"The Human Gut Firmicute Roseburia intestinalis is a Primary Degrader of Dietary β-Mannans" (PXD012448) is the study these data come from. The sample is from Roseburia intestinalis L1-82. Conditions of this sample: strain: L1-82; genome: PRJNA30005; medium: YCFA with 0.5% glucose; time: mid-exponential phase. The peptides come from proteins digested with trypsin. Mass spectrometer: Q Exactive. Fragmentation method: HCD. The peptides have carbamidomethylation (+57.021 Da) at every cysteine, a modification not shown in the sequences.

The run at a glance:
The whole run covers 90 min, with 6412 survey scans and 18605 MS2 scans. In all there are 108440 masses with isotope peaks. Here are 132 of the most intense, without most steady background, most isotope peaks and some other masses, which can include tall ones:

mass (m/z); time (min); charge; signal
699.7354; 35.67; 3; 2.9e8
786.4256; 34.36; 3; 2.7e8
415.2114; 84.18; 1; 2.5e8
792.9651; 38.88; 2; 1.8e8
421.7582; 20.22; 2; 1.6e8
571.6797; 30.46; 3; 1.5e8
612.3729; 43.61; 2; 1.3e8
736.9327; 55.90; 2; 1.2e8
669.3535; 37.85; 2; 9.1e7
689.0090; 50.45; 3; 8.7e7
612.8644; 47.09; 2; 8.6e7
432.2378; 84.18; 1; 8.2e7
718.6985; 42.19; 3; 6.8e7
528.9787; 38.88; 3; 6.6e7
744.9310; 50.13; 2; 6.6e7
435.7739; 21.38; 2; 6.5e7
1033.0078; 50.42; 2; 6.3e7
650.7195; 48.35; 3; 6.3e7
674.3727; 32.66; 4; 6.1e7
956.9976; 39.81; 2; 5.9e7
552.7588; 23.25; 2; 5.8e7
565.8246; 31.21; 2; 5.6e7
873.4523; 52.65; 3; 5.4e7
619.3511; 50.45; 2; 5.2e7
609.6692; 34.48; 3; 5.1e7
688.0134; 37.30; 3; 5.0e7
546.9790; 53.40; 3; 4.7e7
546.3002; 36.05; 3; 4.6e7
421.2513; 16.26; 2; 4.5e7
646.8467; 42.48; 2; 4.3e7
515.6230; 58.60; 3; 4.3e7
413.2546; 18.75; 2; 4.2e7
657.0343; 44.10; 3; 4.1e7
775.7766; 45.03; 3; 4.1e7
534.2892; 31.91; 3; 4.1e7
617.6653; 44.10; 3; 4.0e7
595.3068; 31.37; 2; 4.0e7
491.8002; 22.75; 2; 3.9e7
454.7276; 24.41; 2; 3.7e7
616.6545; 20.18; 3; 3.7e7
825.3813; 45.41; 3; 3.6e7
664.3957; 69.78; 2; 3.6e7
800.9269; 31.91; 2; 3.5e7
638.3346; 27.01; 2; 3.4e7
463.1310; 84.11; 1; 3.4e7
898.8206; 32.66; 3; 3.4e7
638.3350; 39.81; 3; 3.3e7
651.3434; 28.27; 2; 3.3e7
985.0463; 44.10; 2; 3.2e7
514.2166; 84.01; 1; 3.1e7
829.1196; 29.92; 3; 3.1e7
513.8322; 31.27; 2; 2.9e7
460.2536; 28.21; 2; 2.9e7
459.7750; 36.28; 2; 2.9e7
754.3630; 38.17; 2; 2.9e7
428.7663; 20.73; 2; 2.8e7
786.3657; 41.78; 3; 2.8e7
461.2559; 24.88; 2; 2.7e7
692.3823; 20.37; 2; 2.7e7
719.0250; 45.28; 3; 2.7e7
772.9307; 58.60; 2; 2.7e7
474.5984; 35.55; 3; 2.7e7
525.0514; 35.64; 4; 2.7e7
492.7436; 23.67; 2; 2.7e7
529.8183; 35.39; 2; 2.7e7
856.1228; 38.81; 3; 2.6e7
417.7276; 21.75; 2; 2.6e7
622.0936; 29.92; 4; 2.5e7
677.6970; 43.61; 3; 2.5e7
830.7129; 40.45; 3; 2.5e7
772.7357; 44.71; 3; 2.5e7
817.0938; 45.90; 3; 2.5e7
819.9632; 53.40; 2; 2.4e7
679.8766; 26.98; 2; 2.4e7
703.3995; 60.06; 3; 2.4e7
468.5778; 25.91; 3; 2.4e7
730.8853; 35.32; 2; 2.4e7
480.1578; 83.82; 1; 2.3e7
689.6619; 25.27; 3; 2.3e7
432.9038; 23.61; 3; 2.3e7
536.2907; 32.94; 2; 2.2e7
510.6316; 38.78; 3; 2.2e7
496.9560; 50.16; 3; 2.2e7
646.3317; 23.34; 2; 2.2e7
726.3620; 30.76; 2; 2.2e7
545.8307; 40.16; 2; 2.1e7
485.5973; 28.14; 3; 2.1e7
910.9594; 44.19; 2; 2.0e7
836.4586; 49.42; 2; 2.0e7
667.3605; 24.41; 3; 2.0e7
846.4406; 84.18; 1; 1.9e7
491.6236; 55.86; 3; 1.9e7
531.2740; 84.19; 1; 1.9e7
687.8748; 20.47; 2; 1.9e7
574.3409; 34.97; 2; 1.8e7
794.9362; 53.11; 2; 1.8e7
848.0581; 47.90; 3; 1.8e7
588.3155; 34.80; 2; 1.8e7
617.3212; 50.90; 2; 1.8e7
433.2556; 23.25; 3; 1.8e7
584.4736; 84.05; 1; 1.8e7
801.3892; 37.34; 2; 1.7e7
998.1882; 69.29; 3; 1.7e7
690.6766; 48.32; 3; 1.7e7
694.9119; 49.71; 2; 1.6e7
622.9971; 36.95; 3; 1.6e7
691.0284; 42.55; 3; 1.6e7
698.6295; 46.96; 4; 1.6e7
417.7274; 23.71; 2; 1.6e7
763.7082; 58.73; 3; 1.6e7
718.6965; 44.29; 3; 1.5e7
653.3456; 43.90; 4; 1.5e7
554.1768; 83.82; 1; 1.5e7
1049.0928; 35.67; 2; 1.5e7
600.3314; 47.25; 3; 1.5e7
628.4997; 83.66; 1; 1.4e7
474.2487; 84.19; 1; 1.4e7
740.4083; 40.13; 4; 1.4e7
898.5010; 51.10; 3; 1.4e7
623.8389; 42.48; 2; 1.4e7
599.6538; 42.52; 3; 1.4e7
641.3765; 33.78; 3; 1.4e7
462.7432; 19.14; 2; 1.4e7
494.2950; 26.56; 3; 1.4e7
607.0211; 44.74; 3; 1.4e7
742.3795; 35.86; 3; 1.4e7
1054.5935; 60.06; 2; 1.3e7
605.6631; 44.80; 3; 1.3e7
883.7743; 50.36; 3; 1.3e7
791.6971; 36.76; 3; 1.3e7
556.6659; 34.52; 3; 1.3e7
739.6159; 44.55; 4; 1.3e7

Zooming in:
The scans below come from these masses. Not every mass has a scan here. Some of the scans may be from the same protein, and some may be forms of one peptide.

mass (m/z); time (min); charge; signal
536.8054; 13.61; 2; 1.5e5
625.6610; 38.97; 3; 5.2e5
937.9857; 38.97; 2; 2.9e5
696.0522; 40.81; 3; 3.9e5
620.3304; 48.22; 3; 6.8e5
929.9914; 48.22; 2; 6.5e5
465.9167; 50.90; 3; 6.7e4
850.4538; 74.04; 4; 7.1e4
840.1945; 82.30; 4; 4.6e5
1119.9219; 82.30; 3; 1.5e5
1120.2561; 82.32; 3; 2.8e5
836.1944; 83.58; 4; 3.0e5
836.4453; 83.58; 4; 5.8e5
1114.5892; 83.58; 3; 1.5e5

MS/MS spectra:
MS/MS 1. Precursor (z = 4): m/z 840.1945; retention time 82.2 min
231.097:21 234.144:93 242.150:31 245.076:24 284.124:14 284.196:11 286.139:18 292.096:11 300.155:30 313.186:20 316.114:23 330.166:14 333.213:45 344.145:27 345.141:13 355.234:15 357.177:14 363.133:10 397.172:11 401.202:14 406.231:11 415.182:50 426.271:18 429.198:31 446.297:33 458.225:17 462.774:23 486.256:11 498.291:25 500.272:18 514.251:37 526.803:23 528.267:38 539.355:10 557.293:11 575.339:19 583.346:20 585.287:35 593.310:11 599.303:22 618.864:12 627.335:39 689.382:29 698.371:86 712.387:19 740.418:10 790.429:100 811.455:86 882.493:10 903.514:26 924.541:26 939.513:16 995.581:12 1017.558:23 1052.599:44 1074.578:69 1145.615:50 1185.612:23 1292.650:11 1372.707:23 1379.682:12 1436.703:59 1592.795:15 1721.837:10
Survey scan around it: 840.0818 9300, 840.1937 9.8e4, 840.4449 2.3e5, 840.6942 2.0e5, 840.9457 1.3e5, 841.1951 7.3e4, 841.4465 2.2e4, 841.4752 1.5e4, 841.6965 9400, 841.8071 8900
Best match: IADEVVAIIAGLAATEVEGVGSM(ox)AGNITNELVSK (0.99)
Protein: Alkaline shock protein 23 (RIL182_01729, C7GCC7)
Fragment matches:
231.10,internal TE
234.14,y2
242.15,internal IAG
245.08,internal DE
284.20,internal VAI
286.14,internal VEG
292.10,internal GSM(ox)
300.16,b3
313.19,internal AGLA
316.11,internal ADE
330.17,internal TEV
333.21,y3
344.15,internal DEV
345.14,internal TNE
355.23,internal IIAG
357.18,internal NEL
363.13,internal GSM(ox)A
401.20,a4
415.18,internal ADEV
429.20,b4
446.30,y4
458.23,internal ITNE
500.27,y9-H2O++
528.27,b5
575.34,y5
627.34,b6
689.38,y6
698.37,b7
790.43,y7
811.46,b8
903.51,y8
924.54,b9
995.58,b10
1017.56,y9
1052.60,b11
1074.58,y10
1145.62,y11
1292.65,y12
1372.71,y14-CH4SO
1379.68,y13
1436.70,y14
1592.80,y16
1721.84,y17

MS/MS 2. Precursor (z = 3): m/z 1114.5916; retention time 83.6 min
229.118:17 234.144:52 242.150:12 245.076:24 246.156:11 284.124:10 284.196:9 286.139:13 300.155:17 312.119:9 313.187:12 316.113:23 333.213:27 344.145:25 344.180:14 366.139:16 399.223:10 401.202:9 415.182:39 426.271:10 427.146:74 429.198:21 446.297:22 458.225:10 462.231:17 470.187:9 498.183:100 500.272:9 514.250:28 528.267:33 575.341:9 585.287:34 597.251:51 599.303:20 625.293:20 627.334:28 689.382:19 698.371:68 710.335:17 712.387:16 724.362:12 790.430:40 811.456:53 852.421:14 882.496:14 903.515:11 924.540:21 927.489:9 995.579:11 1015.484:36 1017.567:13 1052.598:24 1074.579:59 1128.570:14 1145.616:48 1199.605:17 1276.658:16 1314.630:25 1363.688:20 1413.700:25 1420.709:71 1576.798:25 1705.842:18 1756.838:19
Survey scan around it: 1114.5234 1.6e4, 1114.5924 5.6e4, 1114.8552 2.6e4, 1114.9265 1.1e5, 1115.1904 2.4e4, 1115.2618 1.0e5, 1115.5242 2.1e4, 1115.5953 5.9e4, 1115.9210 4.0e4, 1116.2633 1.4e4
Against scan 1, the neutral mass is about 16.00 Da lighter. Recurring here: that scan's y3, y4, y5, y6, y7, y8, y10 and y11. Moved by the same mass: scan 1's y12 to 1276.66, y13 to 1363.69, y14 to 1420.71, y16 to 1576.80, y17 to 1705.84.
Best match: IADEVVAIIAGLAATEVEGVGSMAGNITNELVSK (0.99)
Protein: Alkaline shock protein 23 (RIL182_01729, C7GCC7)
Fragment matches:
229.12,internal EV
234.14,y2
242.15,internal IAG
245.08,internal DE
284.20,internal VAI
286.14,internal VEG
300.16,b3
313.19,internal AGLA
316.11,internal ADE
333.21,y3
344.15,internal DEV
399.22,internal EVVA
401.20,a4
415.18,internal ADEV
429.20,b4
446.30,y4
458.23,internal ITNE
500.27,y9-H2O++
528.27,b5
575.34,y5
627.33,b6
689.38,y6
698.37,b7
790.43,y7
811.46,b8
903.52,y8
924.54,b9
995.58,b10
1052.60,b11
1074.58,y10
1145.62,y11
1276.66,y12
1363.69,y13
1420.71,y14
1576.80,y16
1705.84,y17

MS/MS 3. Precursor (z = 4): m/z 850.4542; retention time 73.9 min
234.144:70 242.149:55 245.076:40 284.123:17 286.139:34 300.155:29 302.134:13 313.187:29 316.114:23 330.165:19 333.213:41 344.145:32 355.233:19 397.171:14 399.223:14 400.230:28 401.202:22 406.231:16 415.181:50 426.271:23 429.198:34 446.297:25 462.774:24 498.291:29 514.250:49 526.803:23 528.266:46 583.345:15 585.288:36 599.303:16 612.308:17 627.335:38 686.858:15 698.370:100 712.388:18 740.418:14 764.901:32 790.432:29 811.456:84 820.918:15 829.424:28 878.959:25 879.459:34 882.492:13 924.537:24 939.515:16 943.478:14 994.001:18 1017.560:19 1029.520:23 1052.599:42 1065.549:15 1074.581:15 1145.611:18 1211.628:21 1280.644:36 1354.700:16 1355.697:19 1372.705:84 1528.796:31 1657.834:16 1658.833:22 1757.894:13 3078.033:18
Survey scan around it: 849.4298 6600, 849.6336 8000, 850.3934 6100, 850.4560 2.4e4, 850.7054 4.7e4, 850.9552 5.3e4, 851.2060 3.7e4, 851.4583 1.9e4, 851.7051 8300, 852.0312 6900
Best match: no peptide assigned

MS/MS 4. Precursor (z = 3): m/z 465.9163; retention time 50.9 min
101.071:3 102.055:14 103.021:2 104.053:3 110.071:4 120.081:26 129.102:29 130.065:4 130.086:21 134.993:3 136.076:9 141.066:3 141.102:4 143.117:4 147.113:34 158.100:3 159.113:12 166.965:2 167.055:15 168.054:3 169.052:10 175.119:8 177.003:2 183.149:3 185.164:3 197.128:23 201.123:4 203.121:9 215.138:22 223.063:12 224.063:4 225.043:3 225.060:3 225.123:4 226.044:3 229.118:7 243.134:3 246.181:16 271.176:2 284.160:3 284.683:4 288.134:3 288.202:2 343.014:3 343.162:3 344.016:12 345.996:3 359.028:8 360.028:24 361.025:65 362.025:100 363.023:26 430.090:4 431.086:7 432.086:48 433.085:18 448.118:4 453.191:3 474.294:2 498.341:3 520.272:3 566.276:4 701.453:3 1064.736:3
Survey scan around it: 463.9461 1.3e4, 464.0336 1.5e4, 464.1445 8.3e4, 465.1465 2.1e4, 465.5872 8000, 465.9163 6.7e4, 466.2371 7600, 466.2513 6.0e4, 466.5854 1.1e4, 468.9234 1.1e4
Best match: unassigned

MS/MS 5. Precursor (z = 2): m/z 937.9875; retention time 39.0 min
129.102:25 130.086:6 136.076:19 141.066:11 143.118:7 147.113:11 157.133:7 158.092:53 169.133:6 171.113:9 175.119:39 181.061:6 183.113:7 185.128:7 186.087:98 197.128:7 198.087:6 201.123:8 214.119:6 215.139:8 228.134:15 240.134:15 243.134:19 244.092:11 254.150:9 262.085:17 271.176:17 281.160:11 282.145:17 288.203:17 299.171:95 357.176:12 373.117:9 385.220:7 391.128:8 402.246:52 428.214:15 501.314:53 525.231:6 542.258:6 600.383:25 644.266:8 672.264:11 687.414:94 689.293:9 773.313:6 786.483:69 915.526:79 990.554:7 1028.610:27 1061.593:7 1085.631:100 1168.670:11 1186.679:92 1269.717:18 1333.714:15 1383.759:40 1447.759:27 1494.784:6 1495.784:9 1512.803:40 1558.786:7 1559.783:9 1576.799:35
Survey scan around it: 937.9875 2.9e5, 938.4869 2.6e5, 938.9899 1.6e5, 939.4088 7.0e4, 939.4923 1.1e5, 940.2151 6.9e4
Best match: NAIENM(ox)TGLEVSVVNIR (0.99)
Protein: Alkaline shock protein 23 (RIL182_01729, C7GCC7)
Fragment matches:
143.12,internal GL-CO
157.13,internal AI-CO
158.09,a2
171.11,internal GL
175.12,y1
185.13,internal AI
186.09,b2
214.12,internal VN
215.14,internal IE-CO
228.13,internal NI
243.13,internal IE
244.09,internal EN
262.09,internal NM(ox)
271.18,a3
281.16,b3-H2O
282.15,b3-NH3
288.20,y2
299.17,b3
357.18,internal IEN
373.12,internal ENM(ox)-H2O
385.22,y3-NH3
391.13,internal ENM(ox)
402.25,y3
428.21,b4
501.31,y4
525.23,b5-NH3
542.26,b5
600.38,y5
672.26,b6-NH3
687.41,y6
689.29,b6
773.31,b7-NH3
786.48,y7
915.53,y8
1028.61,y9
1085.63,y10
1168.67,y11-H2O
1186.68,y11
1269.72,y12-CH4SO
1333.71,y12
1383.76,y13-CH4SO
1447.76,y13
1512.80,y14-CH4SO
1558.79,y14-H2O
1559.78,y14-NH3
1576.80,y14

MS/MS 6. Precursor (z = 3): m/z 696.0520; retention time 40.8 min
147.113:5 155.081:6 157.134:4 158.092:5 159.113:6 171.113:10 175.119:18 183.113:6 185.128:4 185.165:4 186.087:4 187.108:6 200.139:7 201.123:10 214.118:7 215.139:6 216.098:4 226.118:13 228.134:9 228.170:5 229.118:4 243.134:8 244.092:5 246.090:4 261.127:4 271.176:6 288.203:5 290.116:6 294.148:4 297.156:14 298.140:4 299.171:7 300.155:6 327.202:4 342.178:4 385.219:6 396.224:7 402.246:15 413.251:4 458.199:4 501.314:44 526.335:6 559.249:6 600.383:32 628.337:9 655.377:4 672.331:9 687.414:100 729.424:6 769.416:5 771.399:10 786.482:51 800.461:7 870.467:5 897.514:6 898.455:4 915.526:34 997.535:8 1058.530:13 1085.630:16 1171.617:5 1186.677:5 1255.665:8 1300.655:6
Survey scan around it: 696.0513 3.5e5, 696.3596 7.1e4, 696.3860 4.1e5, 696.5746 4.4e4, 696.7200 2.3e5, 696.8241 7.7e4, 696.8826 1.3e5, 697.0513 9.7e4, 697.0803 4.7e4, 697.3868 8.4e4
Relative to scan 5, this peptide measures about 211.17 Da heavier. Recurring here: that scan's y3, y4, y5, y6, y7, y8, y10 and y11.
Best match: VKNAIENMTGLEVSVVNIR (0.99)
Protein: Alkaline shock protein 23 (RIL182_01729, C7GCC7)
Fragment matches:
157.13,internal AI-CO
158.09,y1-NH3
159.11,internal VS-CO
171.11,internal GL
175.12,y1
185.13,internal AI
186.09,internal NA
187.11,internal VS
200.14,internal NI-CO
201.12,internal EV-CO
214.12,internal VN
215.14,internal IE-CO
216.10,internal EN-CO
228.13,internal NI
228.17,b2
229.12,internal EV
243.13,internal IE
244.09,internal EN
246.09,internal NM
271.18,y2-NH3
288.20,y2
299.17,internal NAI
300.16,internal GLE
327.20,internal VNI
396.22,b4-NH3
402.25,y3
413.25,b4
501.31,y4
526.34,b5
600.38,y5
655.38,b6
687.41,y6
769.42,b7
786.48,y7
897.51,y8-H2O
915.53,y8
1058.53,b10
1085.63,y10
1171.62,b11
1186.68,y11
1300.66,b12
Looks chimeric with: AAM(ox)LAIMNPDDKAGLEAALR, charge 3, m/z 696.36; its peaks: b3 290.12, y7 729.42, y8 800.46, y12 1255.67

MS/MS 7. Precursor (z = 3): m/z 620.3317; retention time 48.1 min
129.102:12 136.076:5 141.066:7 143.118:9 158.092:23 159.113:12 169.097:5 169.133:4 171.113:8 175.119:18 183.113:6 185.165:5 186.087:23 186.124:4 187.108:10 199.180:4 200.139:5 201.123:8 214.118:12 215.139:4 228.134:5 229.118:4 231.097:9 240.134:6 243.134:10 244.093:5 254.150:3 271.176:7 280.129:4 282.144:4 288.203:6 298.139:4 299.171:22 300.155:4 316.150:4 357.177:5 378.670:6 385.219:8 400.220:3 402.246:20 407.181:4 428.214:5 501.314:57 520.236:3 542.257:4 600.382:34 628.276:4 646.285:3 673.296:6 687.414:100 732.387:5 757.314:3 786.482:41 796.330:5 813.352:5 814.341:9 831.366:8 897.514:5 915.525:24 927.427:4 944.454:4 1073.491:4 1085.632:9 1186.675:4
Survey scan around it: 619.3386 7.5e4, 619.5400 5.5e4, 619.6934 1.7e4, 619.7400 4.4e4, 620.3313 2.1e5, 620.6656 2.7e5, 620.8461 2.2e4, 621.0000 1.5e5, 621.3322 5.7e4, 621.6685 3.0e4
Relative to scan 5, this peptide measures about 15.99 Da lighter. Recurring here: scan 5's y3, y4, y5, y6, y7, y8, y10 and y11. Shifted by that mass: scan 5's b6 to 673.30.
Best match: NAIENMTGLEVSVVNIR (0.99)
Protein: Alkaline shock protein 23 (RIL182_01729, C7GCC7)
Fragment matches:
143.12,internal GL-CO
158.09,a2
159.11,internal VS-CO
169.10,internal VS-H2O
171.11,internal GL
175.12,y1
186.09,b2
186.12,internal VN-CO
187.11,internal VS
200.14,internal NI-CO
201.12,internal EV-CO
214.12,internal VN
215.14,internal IE-CO
228.13,internal NI
229.12,internal EV
243.13,internal IE
244.09,internal EN
271.18,a3
282.14,b3-NH3
288.20,y2
298.14,internal EVS-H2O
299.17,b3
300.16,internal GLE
316.15,internal EVS
357.18,internal IEN
385.22,y3-NH3
400.22,a4
402.25,y3
428.21,b4
501.31,y4
542.26,b5
600.38,y5
673.30,b6
687.41,y6
757.31,b7-NH3
786.48,y7
813.35,b8-H2O
814.34,b8-NH3
831.37,b8
897.51,y8-H2O
915.53,y8
927.43,b9-NH3
944.45,b9
1073.49,b10
1085.63,y10
1186.68,y11

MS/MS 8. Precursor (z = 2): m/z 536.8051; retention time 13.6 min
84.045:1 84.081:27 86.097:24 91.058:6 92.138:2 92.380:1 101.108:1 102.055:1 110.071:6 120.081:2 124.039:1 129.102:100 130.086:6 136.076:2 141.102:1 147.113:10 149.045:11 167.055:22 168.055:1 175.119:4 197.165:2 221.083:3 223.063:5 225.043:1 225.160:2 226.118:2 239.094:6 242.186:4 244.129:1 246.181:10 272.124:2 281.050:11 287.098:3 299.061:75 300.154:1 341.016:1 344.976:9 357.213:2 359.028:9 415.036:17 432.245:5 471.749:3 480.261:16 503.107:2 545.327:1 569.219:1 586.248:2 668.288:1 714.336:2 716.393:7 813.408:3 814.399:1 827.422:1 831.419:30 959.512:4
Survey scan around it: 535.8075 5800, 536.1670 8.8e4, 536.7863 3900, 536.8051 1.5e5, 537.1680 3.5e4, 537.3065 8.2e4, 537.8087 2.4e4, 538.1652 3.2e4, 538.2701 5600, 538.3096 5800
Best match: IKDGNLGEVK (0.99)
Protein: Alkaline shock protein 23 (RIL182_01729, C7GCC7)
Fragment matches:
84.05,imm(E-H2O)
84.08,imm(K-NH3)
86.10,imm(L/I)
101.11,imm(K)
102.06,imm(E)
129.10,y1-H2O
130.09,y1-NH3
147.11,y1
225.16,b2-NH3
242.19,b2
246.18,y2
287.10,internal DGN
300.15,internal LGE
357.21,b3
432.25,y4
471.75,y9-NH3++
480.26,y9++
545.33,y5
716.39,y7
813.41,y8-H2O
814.40,y8-NH3
827.42,b8
831.42,y8
959.51,y9

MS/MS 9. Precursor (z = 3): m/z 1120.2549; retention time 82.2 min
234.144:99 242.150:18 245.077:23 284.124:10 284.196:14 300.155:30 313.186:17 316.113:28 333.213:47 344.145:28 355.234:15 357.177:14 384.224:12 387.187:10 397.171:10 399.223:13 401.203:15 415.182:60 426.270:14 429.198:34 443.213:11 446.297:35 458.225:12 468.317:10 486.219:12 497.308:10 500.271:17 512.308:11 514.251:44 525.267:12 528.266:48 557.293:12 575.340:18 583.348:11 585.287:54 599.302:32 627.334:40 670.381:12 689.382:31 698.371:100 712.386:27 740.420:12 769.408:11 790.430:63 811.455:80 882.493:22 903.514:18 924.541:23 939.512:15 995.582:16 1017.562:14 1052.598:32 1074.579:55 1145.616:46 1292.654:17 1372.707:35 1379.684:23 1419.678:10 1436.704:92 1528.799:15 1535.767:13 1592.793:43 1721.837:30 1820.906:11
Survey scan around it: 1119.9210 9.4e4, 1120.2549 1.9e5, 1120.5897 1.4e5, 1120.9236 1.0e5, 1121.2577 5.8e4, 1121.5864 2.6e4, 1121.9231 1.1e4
Best match: IADEVVAIIAGLAATEVEGVGSM(ox)AGNITNELVSK selected as M+1 (0.99)
Protein: Alkaline shock protein 23 (RIL182_01729, C7GCC7)
Fragment matches:
234.14,y2
242.15,internal IAG
245.08,internal DE
284.20,internal VAI
300.16,b3
313.19,internal AGLA
316.11,internal ADE
333.21,y3
344.15,internal DEV
355.23,internal IIAG
357.18,internal NEL
399.22,internal EVVA
401.20,a4
415.18,internal ADEV
429.20,b4
443.21,internal DEVV
446.30,y4
458.23,internal ITNE
500.27,y9-H2O++
528.27,b5
575.34,y5
627.33,b6
670.38,a7
689.38,y6
698.37,b7
790.43,y7
811.46,b8
903.51,y8
924.54,b9
995.58,b10
1017.56,y9
1052.60,b11
1074.58,y10
1145.62,y11
1292.65,y12
1372.71,y14-CH4SO
1379.68,y13
1419.68,y14-NH3
1436.70,y14
1528.80,y16-CH4SO
1535.77,y15
1592.79,y16
1721.84,y17
1820.91,y18

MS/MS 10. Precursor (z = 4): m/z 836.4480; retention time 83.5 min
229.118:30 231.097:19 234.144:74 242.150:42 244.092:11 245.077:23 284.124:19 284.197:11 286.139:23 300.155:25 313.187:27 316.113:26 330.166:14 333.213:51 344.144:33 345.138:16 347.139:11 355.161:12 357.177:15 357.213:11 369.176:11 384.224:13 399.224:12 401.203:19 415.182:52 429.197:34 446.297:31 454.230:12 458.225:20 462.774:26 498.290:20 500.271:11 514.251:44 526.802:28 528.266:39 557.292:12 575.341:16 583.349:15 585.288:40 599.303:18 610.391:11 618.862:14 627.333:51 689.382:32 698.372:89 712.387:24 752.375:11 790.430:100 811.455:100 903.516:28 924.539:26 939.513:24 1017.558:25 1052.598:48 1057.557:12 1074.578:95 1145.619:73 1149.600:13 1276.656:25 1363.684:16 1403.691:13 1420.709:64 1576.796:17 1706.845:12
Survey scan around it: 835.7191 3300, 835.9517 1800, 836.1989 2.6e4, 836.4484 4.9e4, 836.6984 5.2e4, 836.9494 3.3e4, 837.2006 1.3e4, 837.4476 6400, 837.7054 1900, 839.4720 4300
Best match: IADEVVAIIAGLAATEVEGVGSMAGNITNELVSK selected as M+1 (0.99)
Protein: Alkaline shock protein 23 (RIL182_01729, C7GCC7)
Fragment matches:
229.12,internal EV
231.10,internal TE
234.14,y2
242.15,internal IAG
244.09,internal NE
245.08,internal DE
284.20,internal VAI
286.14,internal VEG
300.16,b3
313.19,internal AGLA
316.11,internal ADE
330.17,internal TEV
333.21,y3
344.14,internal DEV
345.14,internal TNE
347.14,internal GSMA
357.18,internal NEL
357.21,internal LAAT
399.22,internal EVVA
401.20,a4
415.18,internal ADEV
429.20,b4
446.30,y4
458.23,internal ITNE
500.27,a5
528.27,b5
575.34,y5
627.33,b6
689.38,y6
698.37,b7
790.43,y7
811.46,b8
903.52,y8
924.54,b9
1017.56,y9
1052.60,b11
1057.56,y10-NH3
1074.58,y10
1145.62,y11
1276.66,y12
1363.68,y13
1403.69,y14-NH3
1420.71,y14
1576.80,y16

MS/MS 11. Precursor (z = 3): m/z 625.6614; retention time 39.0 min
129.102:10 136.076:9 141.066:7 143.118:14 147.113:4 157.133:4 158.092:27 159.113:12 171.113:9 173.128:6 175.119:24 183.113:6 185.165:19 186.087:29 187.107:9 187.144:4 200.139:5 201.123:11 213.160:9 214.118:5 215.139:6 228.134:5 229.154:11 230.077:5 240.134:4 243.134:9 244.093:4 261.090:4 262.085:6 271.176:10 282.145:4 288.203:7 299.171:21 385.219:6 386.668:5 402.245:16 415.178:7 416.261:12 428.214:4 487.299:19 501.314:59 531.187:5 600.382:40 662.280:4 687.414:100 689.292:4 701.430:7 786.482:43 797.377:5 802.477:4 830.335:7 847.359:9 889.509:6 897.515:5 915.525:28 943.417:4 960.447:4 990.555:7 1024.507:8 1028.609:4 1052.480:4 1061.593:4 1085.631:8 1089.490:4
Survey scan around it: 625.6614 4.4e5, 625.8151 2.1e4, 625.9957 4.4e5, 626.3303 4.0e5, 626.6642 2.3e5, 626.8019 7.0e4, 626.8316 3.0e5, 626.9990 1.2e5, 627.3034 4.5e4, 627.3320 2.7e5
Same neutral mass as scan 5, at another charge and at about the same time. The peaks in common include scan 5's y3, y4, y5, y6, y7, y8, y9 and y10.
Best match: NAIENM(ox)TGLEVSVVNIR (0.99)
Protein: Alkaline shock protein 23 (RIL182_01729, C7GCC7)
Fragment matches:
143.12,internal GL-CO
158.09,a2
159.11,internal VS-CO
171.11,internal GL
175.12,y1
186.09,b2
187.11,internal VS
200.14,internal NI-CO
214.12,internal VN
215.14,internal IE-CO
228.13,internal NI
243.13,internal IE
244.09,internal EN
262.09,internal NM(ox)
271.18,a3
282.15,b3-NH3
288.20,y2
299.17,b3
385.22,y3-NH3
402.25,y3
428.21,b4
501.31,y4
600.38,y5
687.41,y6
689.29,b6
786.48,y7
830.34,b8-NH3
847.36,b8
897.52,y8-H2O
915.53,y8
943.42,b9-NH3
960.45,b9
1028.61,y9
1085.63,y10
1089.49,b10

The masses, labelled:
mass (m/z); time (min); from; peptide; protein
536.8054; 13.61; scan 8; IKDGNLGEVK; Alkaline shock protein 23 (C7GCC7)
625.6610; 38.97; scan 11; NAIENM(ox)TGLEVSVVNIR; Alkaline shock protein 23 (C7GCC7)
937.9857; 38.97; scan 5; NAIENM(ox)TGLEVSVVNIR; Alkaline shock protein 23 (C7GCC7)
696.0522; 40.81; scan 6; VKNAIENMTGLEVSVVNIR; Alkaline shock protein 23 (C7GCC7)
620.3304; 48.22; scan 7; NAIENMTGLEVSVVNIR; Alkaline shock protein 23 (C7GCC7)
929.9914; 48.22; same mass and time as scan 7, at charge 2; NAIENMTGLEVSVVNIR; Alkaline shock protein 23 (C7GCC7)
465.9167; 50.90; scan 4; unknown; -
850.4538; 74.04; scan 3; unknown; -
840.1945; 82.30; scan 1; IADEVVAIIAGLAATEVEGVGSM(ox)AGNITNELVSK; Alkaline shock protein 23 (C7GCC7)
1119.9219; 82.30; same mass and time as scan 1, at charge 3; IADEVVAIIAGLAATEVEGVGSM(ox)AGNITNELVSK; Alkaline shock protein 23 (C7GCC7)
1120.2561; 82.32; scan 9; IADEVVAIIAGLAATEVEGVGSM(ox)AGNITNELVSK selected as M+1; Alkaline shock protein 23 (C7GCC7)
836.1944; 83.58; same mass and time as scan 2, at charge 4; IADEVVAIIAGLAATEVEGVGSMAGNITNELVSK; Alkaline shock protein 23 (C7GCC7)
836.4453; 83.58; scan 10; IADEVVAIIAGLAATEVEGVGSMAGNITNELVSK selected as M+1; Alkaline shock protein 23 (C7GCC7)
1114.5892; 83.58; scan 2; IADEVVAIIAGLAATEVEGVGSMAGNITNELVSK; Alkaline shock protein 23 (C7GCC7)

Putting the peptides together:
- Scans 1, 2, 5, 6, 7, 8, 9, 10 and 11: 4 peptides of Alkaline shock protein 23 (RIL182_01729, C7GCC7). These scans cover residues 10-53 and 97-115 of its 125 residues.